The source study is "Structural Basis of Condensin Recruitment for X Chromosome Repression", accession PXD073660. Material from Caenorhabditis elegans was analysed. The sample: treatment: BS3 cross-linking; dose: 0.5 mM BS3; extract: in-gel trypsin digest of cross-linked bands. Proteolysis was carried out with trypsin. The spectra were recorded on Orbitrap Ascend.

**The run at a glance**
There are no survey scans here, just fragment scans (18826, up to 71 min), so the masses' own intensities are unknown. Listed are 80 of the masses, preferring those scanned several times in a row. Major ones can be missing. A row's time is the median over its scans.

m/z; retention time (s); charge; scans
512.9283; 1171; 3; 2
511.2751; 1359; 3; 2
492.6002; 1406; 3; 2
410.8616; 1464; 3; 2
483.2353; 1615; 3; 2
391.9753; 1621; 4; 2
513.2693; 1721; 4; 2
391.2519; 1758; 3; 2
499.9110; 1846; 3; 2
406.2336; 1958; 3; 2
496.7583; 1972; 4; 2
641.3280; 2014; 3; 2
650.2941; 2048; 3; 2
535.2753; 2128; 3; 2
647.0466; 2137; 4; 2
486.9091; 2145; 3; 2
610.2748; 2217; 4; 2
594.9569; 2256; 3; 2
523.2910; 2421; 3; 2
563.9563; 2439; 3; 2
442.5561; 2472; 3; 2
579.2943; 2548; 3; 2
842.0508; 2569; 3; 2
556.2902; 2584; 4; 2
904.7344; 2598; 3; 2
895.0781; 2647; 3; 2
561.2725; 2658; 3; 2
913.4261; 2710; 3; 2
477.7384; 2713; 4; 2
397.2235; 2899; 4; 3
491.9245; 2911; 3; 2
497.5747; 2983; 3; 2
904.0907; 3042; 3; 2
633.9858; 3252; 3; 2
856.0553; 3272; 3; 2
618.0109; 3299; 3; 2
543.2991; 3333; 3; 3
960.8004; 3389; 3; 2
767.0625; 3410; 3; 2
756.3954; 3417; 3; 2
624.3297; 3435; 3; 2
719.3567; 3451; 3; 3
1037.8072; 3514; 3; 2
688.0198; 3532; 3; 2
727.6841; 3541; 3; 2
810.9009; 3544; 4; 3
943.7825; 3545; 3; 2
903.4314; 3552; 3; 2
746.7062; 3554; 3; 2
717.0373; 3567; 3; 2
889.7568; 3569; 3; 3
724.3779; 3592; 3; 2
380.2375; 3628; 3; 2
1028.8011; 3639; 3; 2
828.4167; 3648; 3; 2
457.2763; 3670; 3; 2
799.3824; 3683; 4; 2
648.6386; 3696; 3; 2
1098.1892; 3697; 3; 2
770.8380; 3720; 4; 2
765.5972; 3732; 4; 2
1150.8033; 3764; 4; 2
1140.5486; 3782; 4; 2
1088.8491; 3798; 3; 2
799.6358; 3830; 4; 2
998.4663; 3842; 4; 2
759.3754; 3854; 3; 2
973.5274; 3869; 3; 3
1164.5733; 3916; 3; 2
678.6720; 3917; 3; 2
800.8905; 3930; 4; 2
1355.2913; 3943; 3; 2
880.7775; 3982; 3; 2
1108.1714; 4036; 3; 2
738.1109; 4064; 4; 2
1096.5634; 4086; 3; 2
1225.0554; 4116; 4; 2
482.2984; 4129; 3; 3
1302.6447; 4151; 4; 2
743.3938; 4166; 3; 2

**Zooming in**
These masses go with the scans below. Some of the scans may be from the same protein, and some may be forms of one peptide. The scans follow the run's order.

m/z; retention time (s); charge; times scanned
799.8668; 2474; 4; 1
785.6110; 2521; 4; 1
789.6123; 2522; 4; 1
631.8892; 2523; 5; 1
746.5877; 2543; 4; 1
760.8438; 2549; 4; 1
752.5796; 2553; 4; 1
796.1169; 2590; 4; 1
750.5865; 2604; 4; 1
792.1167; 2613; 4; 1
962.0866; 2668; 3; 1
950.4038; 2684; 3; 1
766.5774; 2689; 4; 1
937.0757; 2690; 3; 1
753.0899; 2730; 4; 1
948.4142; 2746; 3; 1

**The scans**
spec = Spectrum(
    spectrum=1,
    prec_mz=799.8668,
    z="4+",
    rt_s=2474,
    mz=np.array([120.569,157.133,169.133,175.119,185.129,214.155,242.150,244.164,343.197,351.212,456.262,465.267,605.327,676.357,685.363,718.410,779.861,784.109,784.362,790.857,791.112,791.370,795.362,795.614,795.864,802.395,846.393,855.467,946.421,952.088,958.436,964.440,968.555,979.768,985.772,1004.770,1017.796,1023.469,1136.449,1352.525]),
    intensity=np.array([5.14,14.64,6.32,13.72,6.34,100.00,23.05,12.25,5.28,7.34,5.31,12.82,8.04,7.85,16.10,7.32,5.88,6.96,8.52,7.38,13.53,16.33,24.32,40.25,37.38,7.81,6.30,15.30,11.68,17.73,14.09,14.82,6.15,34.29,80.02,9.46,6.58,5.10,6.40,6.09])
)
Likeliest peptide: (cam)-ALTSDDDRPYADTDSM(ox)PEVDLDVDRRR
How sure: 35%
Also possible: n/a
From: Chromosome condensation protein dpy-27 (dpy-27, P48996), if the peptide is right
Explained peaks: 214.155 a2; 985.772 y25^3; 795.614 prec-NH3^4; 795.864 prec-NH3^4+i; 795.362 prec-H2O^4; 242.150 b2; 952.088 y24^3; 685.363 y11^2; 175.119 y1; 465.267 y7^2; 244.164 y3^2; 676.357 y11-H2O^2; 802.395 y13^2; 351.212 y5^2; 846.393 y21^3; 456.262 y7-H2O^2; 343.197 b3; 1023.469 y26^3

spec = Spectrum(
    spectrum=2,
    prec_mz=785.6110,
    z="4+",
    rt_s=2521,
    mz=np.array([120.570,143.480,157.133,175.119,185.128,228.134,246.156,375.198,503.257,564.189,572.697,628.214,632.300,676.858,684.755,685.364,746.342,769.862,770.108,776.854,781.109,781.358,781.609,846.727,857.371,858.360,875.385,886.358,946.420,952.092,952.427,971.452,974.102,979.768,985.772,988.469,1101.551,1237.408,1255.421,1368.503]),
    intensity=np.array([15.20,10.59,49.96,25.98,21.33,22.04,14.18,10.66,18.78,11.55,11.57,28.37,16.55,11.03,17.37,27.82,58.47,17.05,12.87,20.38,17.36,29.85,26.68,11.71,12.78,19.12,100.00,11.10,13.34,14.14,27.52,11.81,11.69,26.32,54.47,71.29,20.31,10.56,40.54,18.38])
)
Likeliest peptide: ALTSDDDRPYADTDSM(ox)PEVDLDVDRRR
How sure: 60%
Also possible: n/a
From: Chromosome condensation protein dpy-27 (dpy-27, P48996), if the peptide is right
Explained peaks: 985.772 y25^3; 157.133 a2; 781.358 prec-NH3^4; 685.364 y11^2; 952.427 y24^3+i; 781.609 prec-NH3^4+i; 175.119 y1; 185.128 b2; 781.109 prec-H2O^4; 952.092 y24^3; 857.371 b8-NH3; 971.452 b9

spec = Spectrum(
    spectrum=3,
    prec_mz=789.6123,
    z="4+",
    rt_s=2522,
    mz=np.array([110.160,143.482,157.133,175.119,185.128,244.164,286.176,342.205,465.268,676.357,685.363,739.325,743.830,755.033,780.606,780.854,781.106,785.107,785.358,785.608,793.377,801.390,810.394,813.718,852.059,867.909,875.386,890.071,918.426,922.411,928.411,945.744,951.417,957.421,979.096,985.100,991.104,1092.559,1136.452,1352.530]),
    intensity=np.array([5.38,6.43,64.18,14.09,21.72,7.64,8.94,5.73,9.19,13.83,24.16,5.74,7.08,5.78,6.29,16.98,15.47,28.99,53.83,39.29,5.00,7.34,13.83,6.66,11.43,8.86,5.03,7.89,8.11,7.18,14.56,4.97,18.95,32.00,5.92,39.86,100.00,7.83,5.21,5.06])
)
Likeliest peptide: ALTSDDDRPYADTDSM(diox)PEVDLDVDRRR
How sure: 40%
Also possible: n/a
From: Chromosome condensation protein dpy-27 (dpy-27, P48996), if the peptide is right
Explained peaks: 991.104 y25^3; 157.133 a2; 785.358 prec-NH3^4; 785.608 prec-NH3^4+i; 957.421 y24^3; 785.107 prec-H2O^4; 685.363 y11^2; 185.128 b2; 928.411 y23^3; 175.119 y1; 676.357 y11-H2O^2; 810.394 y13^2; 465.268 y7^2; 286.176 b3; 867.909 y14^2; 918.426 y15^2; 890.071 y22^3; 244.164 y3^2; 801.390 y13-H2O^2; 342.205 y5-H2O^2

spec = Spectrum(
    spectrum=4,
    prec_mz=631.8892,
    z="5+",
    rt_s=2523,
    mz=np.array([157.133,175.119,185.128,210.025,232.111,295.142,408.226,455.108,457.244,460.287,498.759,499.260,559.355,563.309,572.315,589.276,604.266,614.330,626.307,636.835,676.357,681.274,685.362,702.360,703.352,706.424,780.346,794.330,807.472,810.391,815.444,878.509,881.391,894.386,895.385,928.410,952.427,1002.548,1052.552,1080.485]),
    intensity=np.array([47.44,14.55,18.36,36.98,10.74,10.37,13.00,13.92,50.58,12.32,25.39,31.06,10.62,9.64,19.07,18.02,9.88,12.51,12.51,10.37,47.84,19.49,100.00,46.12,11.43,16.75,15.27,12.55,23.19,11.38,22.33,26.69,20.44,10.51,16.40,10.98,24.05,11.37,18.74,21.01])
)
Likeliest peptide: ALTSDDDRPYADTDSM(diox)PEVDLDVDRRR
How sure: 40%
Also possible: n/a
From: Chromosome condensation protein dpy-27 (dpy-27, P48996), if the peptide is right
Explained peaks: 685.362 y11^2; 457.244 y11^3; 676.357 y11-H2O^2; 157.133 a2; 572.315 y9^2; 185.128 b2; 175.119 y1; 810.391 y13^2; 928.410 y23^3; 636.835 y10^2; 563.309 y9-H2O^2

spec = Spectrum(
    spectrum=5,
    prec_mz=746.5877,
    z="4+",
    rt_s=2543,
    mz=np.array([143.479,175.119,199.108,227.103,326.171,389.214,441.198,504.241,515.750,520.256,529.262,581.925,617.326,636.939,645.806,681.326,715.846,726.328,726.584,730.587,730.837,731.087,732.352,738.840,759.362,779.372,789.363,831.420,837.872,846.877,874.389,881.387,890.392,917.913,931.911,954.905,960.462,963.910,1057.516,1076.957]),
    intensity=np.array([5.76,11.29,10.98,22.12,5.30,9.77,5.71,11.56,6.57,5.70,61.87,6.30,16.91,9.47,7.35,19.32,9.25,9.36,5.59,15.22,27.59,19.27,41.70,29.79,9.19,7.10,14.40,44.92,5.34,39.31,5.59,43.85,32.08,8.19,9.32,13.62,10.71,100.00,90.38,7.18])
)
Likeliest peptide: RALTSDDDRPYADTDSM(ox)PEVDLDVDR
How sure: 99%
Also possible: n/a
From: Chromosome condensation protein dpy-27 (dpy-27, P48996)
Explained peaks: 963.910 b17^2; 1057.516 y9; 529.262 y9^2; 831.420 y7; 881.387 b16-H2O^2; 732.352 y6; 846.877 b15^2; 890.392 b16^2; 738.840 b13^2; 730.837 prec-CH4SO^4+i; 227.103 internal-PE; 681.326 b12^2; 731.087 prec-CH4SO^4+2i; 617.326 y5; 730.587 prec-CH4SO^4; 789.363 b14^2; 954.905 b17-H2O^2; 504.241 y4; 175.119 y1; 199.108 internal-PE-CO; 960.462 y8; 389.214 y3; 759.362 b7; 645.806 b11^2; 1076.957 b19^2; 515.750 b9^2; 441.198 internal-PEVD; 520.256 y9-H2O^2; 874.389 b8; 837.872 b15-H2O^2; 326.171 internal-PEV

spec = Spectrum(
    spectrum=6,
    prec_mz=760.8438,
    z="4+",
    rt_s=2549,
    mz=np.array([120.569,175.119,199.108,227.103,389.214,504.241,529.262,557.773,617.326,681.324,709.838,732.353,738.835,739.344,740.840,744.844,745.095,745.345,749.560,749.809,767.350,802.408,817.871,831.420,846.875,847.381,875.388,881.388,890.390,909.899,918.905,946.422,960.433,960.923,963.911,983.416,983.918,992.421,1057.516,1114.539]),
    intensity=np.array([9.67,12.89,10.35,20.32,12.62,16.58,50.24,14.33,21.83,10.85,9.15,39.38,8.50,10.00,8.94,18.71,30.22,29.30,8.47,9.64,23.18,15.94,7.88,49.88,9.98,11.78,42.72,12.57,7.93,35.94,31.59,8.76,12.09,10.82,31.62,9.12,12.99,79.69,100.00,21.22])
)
Likeliest peptide: (cam)-RALTSDDDRPYADTDSM(ox)PEVDLDVDR
How sure: 15%
Also possible: RALTSDDD(cam)RPYADTDSM(ox)PEVDLDVDR, probability 15%; RALTSDD(cam)DRPYADTDSM(ox)PEVDLDVDR, probability 15%; RALTSD(cam)DDRPYADTDSM(ox)PEVDLDVDR, probability 15%
From: Chromosome condensation protein dpy-27 (dpy-27, P48996), if the peptide is right
Explained peaks for the leading candidate: 1057.516 y9; 992.421 b17^2; 529.262 y9^2; 831.420 y7; 875.388 b15^2; 732.353 y6; 909.899 b16-H2O^2; 918.905 b16^2; 745.095 prec-CH4SO^4+i; 745.345 prec-CH4SO^4+2i; 767.350 b13^2; 617.326 y5; 227.103 internal-PE; 744.844 prec-CH4SO^4; 504.241 y4; 983.918 b17-H2O^2+i; 175.119 y1; 389.214 y3; 199.108 internal-PE-CO; 709.838 b12^2; 983.416 b17-H2O^2; 817.871 b14^2

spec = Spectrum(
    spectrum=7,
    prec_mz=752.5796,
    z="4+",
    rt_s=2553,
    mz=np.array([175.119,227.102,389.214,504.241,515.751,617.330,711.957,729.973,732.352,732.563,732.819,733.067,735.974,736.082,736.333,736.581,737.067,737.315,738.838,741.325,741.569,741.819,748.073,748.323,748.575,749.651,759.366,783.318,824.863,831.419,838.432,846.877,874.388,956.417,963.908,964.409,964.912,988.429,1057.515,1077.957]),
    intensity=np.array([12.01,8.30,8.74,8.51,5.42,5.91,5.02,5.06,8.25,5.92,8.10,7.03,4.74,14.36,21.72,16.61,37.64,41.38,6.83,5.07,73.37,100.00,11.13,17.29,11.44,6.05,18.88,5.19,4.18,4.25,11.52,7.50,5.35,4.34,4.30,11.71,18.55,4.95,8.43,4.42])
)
Likeliest peptide: RALTSDDDRPYADTDSM(ox)PEVDLDVDR with an aluminium ion in place of three protons (+23.958 Da); the site is not settled
How sure: 40%
Also possible: n/a
From: Chromosome condensation protein dpy-27 (dpy-27, P48996), if the peptide is right
Explained peaks: 759.366 b7; 748.323 prec-NH3^4; 175.119 y1; 748.575 prec-NH3^4+i; 748.073 prec-H2O^4; 389.214 y3; 504.241 y4; 732.352 y6; 846.877 b15^2; 738.838 b13^2; 617.330 y5; 515.751 b9^2; 874.388 b8; 963.908 b17^2; 831.419 y7

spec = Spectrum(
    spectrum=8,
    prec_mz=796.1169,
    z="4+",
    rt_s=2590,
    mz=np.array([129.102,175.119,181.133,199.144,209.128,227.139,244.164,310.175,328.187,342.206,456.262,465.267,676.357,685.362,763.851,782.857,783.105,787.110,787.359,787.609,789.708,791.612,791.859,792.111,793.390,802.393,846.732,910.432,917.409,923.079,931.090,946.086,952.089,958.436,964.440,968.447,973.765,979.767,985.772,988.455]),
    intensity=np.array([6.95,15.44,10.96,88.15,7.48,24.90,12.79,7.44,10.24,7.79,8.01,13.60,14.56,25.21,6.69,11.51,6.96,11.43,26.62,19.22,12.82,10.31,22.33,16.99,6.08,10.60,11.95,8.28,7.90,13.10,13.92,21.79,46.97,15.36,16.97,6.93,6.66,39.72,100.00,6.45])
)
Likeliest peptide: (ac)-ALTSDDDRPYADTDSM(ox)PEVDLDVDRRR
How sure: 40%
Also possible: n/a
From: Chromosome condensation protein dpy-27 (dpy-27, P48996), if the peptide is right
Explained peaks: 985.772 y25^3; 199.144 a2; 952.089 y24^3; 685.362 y11^2; 227.139 b2; 791.859 prec-NH3^4; 792.111 prec-NH3^4+i; 175.119 y1; 676.357 y11-H2O^2; 465.267 y7^2; 923.079 y23^3; 244.164 y3^2; 802.393 y13^2; 791.612 prec-H2O^4; 328.187 b3; 910.432 y15^2; 456.262 y7-H2O^2; 342.206 y5-H2O^2; 209.128 b2-H2O; 310.175 b3-H2O; 793.390 y13-H2O^2

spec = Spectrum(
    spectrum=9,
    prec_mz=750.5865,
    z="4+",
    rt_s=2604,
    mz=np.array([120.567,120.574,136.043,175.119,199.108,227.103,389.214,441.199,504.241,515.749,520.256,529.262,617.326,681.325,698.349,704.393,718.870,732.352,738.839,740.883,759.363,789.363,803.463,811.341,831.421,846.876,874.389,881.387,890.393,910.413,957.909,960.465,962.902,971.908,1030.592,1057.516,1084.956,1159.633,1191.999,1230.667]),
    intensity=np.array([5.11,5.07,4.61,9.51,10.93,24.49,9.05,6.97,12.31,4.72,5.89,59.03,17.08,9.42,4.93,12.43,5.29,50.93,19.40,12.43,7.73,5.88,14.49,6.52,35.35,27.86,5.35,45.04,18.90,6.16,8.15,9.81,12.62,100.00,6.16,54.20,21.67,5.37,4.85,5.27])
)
Compared with scan 5, the neutral mass is about 16.00 Da heavier. The peaks in common include that scan's y3, y4, y5, y6, y7, y8, y9 and y9^2. Moved by the same mass, divided by the ion's charge: scan 5's b17^2 to 971.908, b19^2 to 1084.956.
Likeliest peptide: RALTSDDDRPYADTDSM(diox)PEVDLDVDR
How sure: 90%
Also possible: n/a
From: Chromosome condensation protein dpy-27 (dpy-27, P48996)
Explained peaks: 971.908 b17^2; 529.262 y9^2; 1057.516 y9; 732.352 y6; 881.387 b16-H2O^2; 831.421 y7; 846.876 b15^2; 227.103 internal-PE; 1084.956 b19^2; 738.839 b13^2; 890.393 b16^2; 617.326 y5; 962.902 b17-H2O^2; 504.241 y4; 199.108 internal-PE-CO; 960.465 y8; 175.119 y1; 681.325 b12^2; 389.214 y3; 759.363 b7; 441.199 internal-PEVD; 520.256 y9-H2O^2; 789.363 b14^2; 874.389 b8; 1191.999 b21^2; 515.749 b9^2

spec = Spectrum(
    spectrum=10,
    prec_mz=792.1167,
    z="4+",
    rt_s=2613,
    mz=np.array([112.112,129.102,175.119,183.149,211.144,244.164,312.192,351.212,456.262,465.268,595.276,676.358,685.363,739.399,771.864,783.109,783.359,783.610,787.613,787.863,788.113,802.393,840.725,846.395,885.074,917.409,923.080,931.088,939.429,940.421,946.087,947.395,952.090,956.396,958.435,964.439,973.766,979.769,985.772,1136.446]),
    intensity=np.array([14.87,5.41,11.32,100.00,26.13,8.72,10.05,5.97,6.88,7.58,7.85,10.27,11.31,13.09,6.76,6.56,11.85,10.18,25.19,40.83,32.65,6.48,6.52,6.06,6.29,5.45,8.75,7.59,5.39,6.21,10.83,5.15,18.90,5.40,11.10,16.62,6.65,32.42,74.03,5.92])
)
Likeliest peptide: (+26)-ALTSDDDRPYADTDSM(ox)PEVDLDVDRRR
How sure: 40%
Also possible: n/a
From: Chromosome condensation protein dpy-27 (dpy-27, P48996), if the peptide is right
Explained peaks: 183.149 a2; 985.772 y25^3; 787.863 prec-NH3^4; 788.113 prec-NH3^4+i; 211.144 b2; 787.613 prec-H2O^4; 952.090 y24^3; 175.119 y1; 685.363 y11^2; 676.358 y11-H2O^2; 312.192 b3; 923.080 y23^3; 244.164 y3^2; 465.268 y7^2; 456.262 y7-H2O^2; 802.393 y13^2; 846.395 y21^3; 351.212 y5^2; 947.395 b17^2

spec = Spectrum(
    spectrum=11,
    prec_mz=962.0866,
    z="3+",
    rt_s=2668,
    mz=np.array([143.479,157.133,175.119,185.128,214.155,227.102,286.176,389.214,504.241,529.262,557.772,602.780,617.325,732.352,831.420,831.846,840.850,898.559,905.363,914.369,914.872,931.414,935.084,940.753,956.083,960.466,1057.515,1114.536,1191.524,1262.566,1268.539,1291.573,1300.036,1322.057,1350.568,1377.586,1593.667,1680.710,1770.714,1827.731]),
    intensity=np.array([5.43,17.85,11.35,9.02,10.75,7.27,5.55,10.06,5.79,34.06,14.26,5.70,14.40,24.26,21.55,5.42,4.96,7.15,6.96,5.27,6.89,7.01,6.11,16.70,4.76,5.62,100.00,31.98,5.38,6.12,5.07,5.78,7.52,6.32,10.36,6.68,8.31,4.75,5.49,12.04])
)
Likeliest peptide: ALTSDDD(cam)RPYADTDSM(ox)PEVDLDVDR
How sure: 25%
Also possible: ALTSDD(cam)DRPYADTDSM(ox)PEVDLDVDR, probability 25%; ALTSD(cam)DDRPYADTDSM(ox)PEVDLDVDR, probability 25%
From: Chromosome condensation protein dpy-27 (dpy-27, P48996), if the peptide is right
Explained peaks for the leading candidate: 1057.515 y9; 529.262 y9^2; 732.352 y6; 831.420 y7; 157.133 a2; 940.753 prec-CH4SO^3; 617.325 y5; 1827.731 b16; 175.119 y1; 1350.568 y23^2; 389.214 y3; 185.128 b2; 1593.667 b14; 1300.036 y22^2; 227.102 internal-PE; 931.414 b8; 905.363 b16-H2O^2; 914.872 b16^2+i; 1377.586 b12; 1262.566 b11; 504.241 y4; 1291.573 y11; 602.780 y10^2; 960.466 y8; 286.176 b3; 831.846 b15-H2O^2; 1191.524 b10; 914.369 b16^2; 840.850 b15^2; 956.083 prec-H2O^3; 1680.710 b15

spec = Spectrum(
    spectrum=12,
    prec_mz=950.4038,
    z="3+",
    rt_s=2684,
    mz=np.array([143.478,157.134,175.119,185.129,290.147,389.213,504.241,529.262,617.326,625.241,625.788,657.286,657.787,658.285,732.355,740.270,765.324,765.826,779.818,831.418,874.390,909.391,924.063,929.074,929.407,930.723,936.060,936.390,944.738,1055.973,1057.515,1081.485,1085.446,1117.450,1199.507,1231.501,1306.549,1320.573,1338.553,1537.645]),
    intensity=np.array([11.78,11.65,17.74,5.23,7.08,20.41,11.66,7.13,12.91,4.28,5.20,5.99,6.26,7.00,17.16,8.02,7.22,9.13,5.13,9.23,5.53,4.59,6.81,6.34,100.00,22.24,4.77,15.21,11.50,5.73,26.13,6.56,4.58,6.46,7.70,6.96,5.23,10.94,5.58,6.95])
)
Against scan 5, this peptide measures about 134.13 Da lighter. Shared peaks include that scan's y1, y3, y4, y5, y6, y7, y9 and y9^2. Moved by the same mass, divided by the ion's charge: scan 5's b7 to 625.241 (b6 here), b8 to 740.270 (b7 here), b15^2 to 779.818 (b14^2 here).
Likeliest peptide: ALTSDDDRPYADTDSM(ox)PEVDLDVDR, carrying a sodium ion in place of a proton (+21.982 Da) at an undetermined site
How sure: 90%
Also possible: n/a
From: Chromosome condensation protein dpy-27 (dpy-27, P48996)
Explained peaks: 1057.515 y9; 389.213 y3; 175.119 y1; 732.355 y6; 617.326 y5; 504.241 y4; 157.134 a2; 944.738 prec-NH3^3; 831.418 y7; 740.270 b7; 529.262 y9^2; 290.147 y2; 929.074 prec-CH4SO^3; 185.129 b2; 779.818 b14^2; 625.241 b6

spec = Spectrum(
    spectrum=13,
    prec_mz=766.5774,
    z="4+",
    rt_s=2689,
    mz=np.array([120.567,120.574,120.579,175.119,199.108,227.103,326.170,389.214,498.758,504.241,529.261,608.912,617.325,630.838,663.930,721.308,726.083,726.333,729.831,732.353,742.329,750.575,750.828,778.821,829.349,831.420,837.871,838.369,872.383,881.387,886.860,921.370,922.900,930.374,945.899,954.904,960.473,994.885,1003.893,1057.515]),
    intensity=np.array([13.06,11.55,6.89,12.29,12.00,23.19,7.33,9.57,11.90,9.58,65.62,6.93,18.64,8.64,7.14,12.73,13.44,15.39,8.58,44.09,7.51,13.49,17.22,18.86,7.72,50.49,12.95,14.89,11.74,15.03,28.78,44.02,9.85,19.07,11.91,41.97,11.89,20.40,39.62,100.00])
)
Likeliest peptide: RALT(ph)SDDDRPYADTDSM(ox)PEVDLDVDR
How sure: 50%
Also possible: RALTS(ph)DDDRPYADTDSM(ox)PEVDLDVDR, probability 45%
From: Chromosome condensation protein dpy-27 (dpy-27, P48996)
Explained peaks for the leading candidate: 1057.515 y9; 529.261 y9^2; 831.420 y7; 732.353 y6; 921.370 b16-H2O^2; 954.904 b17-H3PO4^2; 1003.893 b17^2; 886.860 b15^2; 227.103 internal-PE; 994.885 b17-H2O^2; 930.374 b16^2; 778.821 b13^2; 617.325 y5; 750.828 prec-CH4SO^4+i; 881.387 b16-H3PO4^2; 838.369 b15-H3PO4^2+i; 750.575 prec-CH4SO^4; 837.871 b15-H3PO4^2; 721.308 b12^2; 175.119 y1; 199.108 internal-PE-CO; 504.241 y4; 389.214 y3; 729.831 b13-H3PO4^2; 829.349 b14^2; 742.329 y19^3; 326.170 internal-PEV

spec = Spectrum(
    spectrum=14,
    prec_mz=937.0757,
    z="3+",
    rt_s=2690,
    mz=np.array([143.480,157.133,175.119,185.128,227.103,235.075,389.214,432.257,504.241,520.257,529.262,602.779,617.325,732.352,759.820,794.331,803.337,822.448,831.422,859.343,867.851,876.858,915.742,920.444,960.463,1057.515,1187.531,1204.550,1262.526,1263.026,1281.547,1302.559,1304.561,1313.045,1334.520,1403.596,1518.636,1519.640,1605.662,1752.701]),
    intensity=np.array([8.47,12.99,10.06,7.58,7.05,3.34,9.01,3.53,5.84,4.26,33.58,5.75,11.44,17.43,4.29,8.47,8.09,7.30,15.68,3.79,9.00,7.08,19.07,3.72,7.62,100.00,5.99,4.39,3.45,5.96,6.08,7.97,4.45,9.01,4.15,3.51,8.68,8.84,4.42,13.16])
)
Likeliest peptide: ALTS(-h2o)DDDRPYADTDSM(ox)PEVDLDVDR
How sure: 20%
Also possible: ALTSDDD(-h2o)RPYADTDSM(ox)PEVDLDVDR, probability 20%; ALTSD(-h2o)DDRPYADTDSM(ox)PEVDLDVDR, probability 20%; ALTSDD(-h2o)DRPYADTDSM(ox)PEVDLDVDR, probability 20%
From: Chromosome condensation protein dpy-27 (dpy-27, P48996)
Explained peaks for the leading candidate: 1057.515 y9; 529.262 y9^2; 915.742 prec-CH4SO^3; 732.352 y6; 831.422 y7; 1752.701 b16; 157.133 a2; 617.325 y5; 175.119 y1; 389.214 y3; 1313.045 y23^2; 867.851 b16-H2O^2; 1519.640 b14+i; 1518.636 b14; 794.331 b15-H2O^2; 803.337 b15^2; 1302.559 b12; 960.463 y8; 185.128 b2; 876.858 b16^2; 227.103 internal-PE; 1187.531 b11; 1263.026 y22^2+i; 504.241 y4; 602.779 y10^2; 1605.662 b15; 1204.550 y10; 759.820 b14^2; 520.257 y9-H2O^2; 1403.596 b13; 1262.526 y22^2; 235.075 internal-SM(ox)

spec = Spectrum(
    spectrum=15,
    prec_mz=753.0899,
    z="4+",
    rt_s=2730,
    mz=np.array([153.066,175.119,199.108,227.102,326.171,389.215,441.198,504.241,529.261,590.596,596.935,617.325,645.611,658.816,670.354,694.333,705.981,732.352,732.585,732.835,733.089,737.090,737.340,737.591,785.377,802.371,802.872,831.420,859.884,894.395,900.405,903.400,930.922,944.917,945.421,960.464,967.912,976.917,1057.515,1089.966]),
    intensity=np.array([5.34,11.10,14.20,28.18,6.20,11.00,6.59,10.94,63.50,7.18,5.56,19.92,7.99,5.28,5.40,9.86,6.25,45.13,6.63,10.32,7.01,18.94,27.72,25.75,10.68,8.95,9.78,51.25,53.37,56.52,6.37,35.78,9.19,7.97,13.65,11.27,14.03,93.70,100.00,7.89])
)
Relative to scan 5, the neutral mass is about 26.01 Da heavier. The peaks in common include scan 5's y3, y4, y5, y6, y7, y8, y9 and y9^2. Moved by the same mass, divided by the ion's charge: scan 5's b7 to 785.377, b8 to 900.405, b11^2 to 658.816, b12^2 to 694.333, b14^2 to 802.371.
Likeliest peptide: (+26)-RALTSDDDRPYADTDSM(ox)PEVDLDVDR
How sure: 70%
Also possible: n/a
From: Chromosome condensation protein dpy-27 (dpy-27, P48996), if the peptide is right
Explained peaks: 1057.515 y9; 976.917 b17^2; 529.261 y9^2; 894.395 b16-H2O^2; 859.884 b15^2; 831.420 y7; 732.352 y6; 903.400 b16^2; 227.102 internal-PE; 737.340 prec-CH4SO^4+i; 737.591 prec-CH4SO^4+2i; 617.325 y5; 737.090 prec-CH4SO^4; 199.108 internal-PE-CO; 967.912 b17-H2O^2; 960.464 y8; 175.119 y1; 389.215 y3; 504.241 y4; 785.377 b7; 694.333 b12^2; 802.872 b14^2+i; 802.371 b14^2; 1089.966 b19^2; 441.198 internal-PEVD; 900.405 b8; 326.171 internal-PEV; 670.354 b6; 658.816 b11^2

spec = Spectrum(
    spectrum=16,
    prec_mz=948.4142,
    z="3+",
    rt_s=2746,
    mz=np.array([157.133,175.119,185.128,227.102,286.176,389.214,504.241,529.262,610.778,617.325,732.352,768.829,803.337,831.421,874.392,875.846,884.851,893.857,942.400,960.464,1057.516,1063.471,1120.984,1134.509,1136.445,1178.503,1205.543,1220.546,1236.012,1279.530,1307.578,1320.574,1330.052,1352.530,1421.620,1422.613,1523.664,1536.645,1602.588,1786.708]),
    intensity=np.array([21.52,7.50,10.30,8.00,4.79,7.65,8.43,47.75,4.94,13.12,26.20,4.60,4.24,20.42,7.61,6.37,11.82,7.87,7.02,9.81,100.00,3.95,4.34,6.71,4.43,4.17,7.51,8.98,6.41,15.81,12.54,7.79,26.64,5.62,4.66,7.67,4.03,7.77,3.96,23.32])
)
Against scan 9, the neutral mass is about 156.10 Da lighter. The peaks in common include scan 9's y3, y4, y5, y6, y7, y8, y9 and y9^2. Moved by the same mass, divided by the ion's charge: that scan's b15^2 to 768.829 (b14^2 here), b17^2 to 893.857 (b16^2 here).
Likeliest peptide: ALTSDDDRPYADTDSM(diox)PEVDLDVDR
How sure: 90%
Also possible: n/a
From: Chromosome condensation protein dpy-27 (dpy-27, P48996)
Explained peaks: 1057.516 y9; 529.262 y9^2; 1330.052 y23^2; 732.352 y6; 1786.708 b16; 157.133 a2; 831.421 y7; 1279.530 y22^2; 617.325 y5; 1307.578 y11; 884.851 b16-H2O^2; 185.128 b2; 960.464 y8; 1220.546 y10; 504.241 y4; 227.102 internal-PE; 893.857 b16^2; 1320.574 b12; 1536.645 b14; 1422.613 y12; 389.214 y3; 874.392 b8; 1205.543 b11; 175.119 y1; 1134.509 b10; 1236.012 y21^2; 610.778 y10^2; 286.176 b3; 1421.620 b13; 768.829 b14^2; 1120.984 y19^2; 803.337 b15-H2O^2; 1178.503 y20^2; 1523.664 y13; 1063.471 y18^2

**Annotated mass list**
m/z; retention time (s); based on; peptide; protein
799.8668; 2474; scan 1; (cam)-ALTSDDDRPYADTDSM(ox)PEVDLDVDRRR (only a guess); dpy-27, if the peptide is right
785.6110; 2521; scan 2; ALTSDDDRPYADTDSM(ox)PEVDLDVDRRR (uncertain); dpy-27, if the peptide is right
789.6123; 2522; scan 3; ALTSDDDRPYADTDSM(diox)PEVDLDVDRRR (only a guess); dpy-27, if the peptide is right
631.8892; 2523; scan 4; ALTSDDDRPYADTDSM(diox)PEVDLDVDRRR (only a guess); dpy-27, if the peptide is right
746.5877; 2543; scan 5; RALTSDDDRPYADTDSM(ox)PEVDLDVDR; dpy-27
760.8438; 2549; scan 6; (cam)-RALTSDDDRPYADTDSM(ox)PEVDLDVDR (only a guess); dpy-27, if the peptide is right
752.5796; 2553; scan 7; RALTSDDDRPYADTDSM(ox)PEVDLDVDR plus an aluminium ion in place of three protons (+23.958 Da), site not determined (only a guess); dpy-27, if the peptide is right
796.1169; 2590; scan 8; (ac)-ALTSDDDRPYADTDSM(ox)PEVDLDVDRRR (only a guess); dpy-27, if the peptide is right
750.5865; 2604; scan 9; RALTSDDDRPYADTDSM(diox)PEVDLDVDR; dpy-27
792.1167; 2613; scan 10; (+26)-ALTSDDDRPYADTDSM(ox)PEVDLDVDRRR (only a guess); dpy-27, if the peptide is right
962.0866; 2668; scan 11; ALTSDDD(cam)RPYADTDSM(ox)PEVDLDVDR (only a guess); dpy-27, if the peptide is right
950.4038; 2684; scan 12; ALTSDDDRPYADTDSM(ox)PEVDLDVDR plus a sodium ion in place of a proton (+21.982 Da), site not determined; dpy-27
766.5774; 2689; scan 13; RALT(ph)SDDDRPYADTDSM(ox)PEVDLDVDR (site uncertain); dpy-27
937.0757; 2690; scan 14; ALTS(-h2o)DDDRPYADTDSM(ox)PEVDLDVDR (site uncertain); dpy-27
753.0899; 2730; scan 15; (+26)-RALTSDDDRPYADTDSM(ox)PEVDLDVDR (uncertain); dpy-27, if the peptide is right
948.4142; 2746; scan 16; ALTSDDDRPYADTDSM(diox)PEVDLDVDR; dpy-27

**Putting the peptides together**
- Scans 5, 9, 12, 13, 14 and 16: 2 peptides of Chromosome condensation protein dpy-27 (dpy-27, P48996). These scans cover residues 7-32 of its 1469 residues. Scans 1, 2, 3, 4, 6, 7, 8, 10, 11 and 15 may belong here too.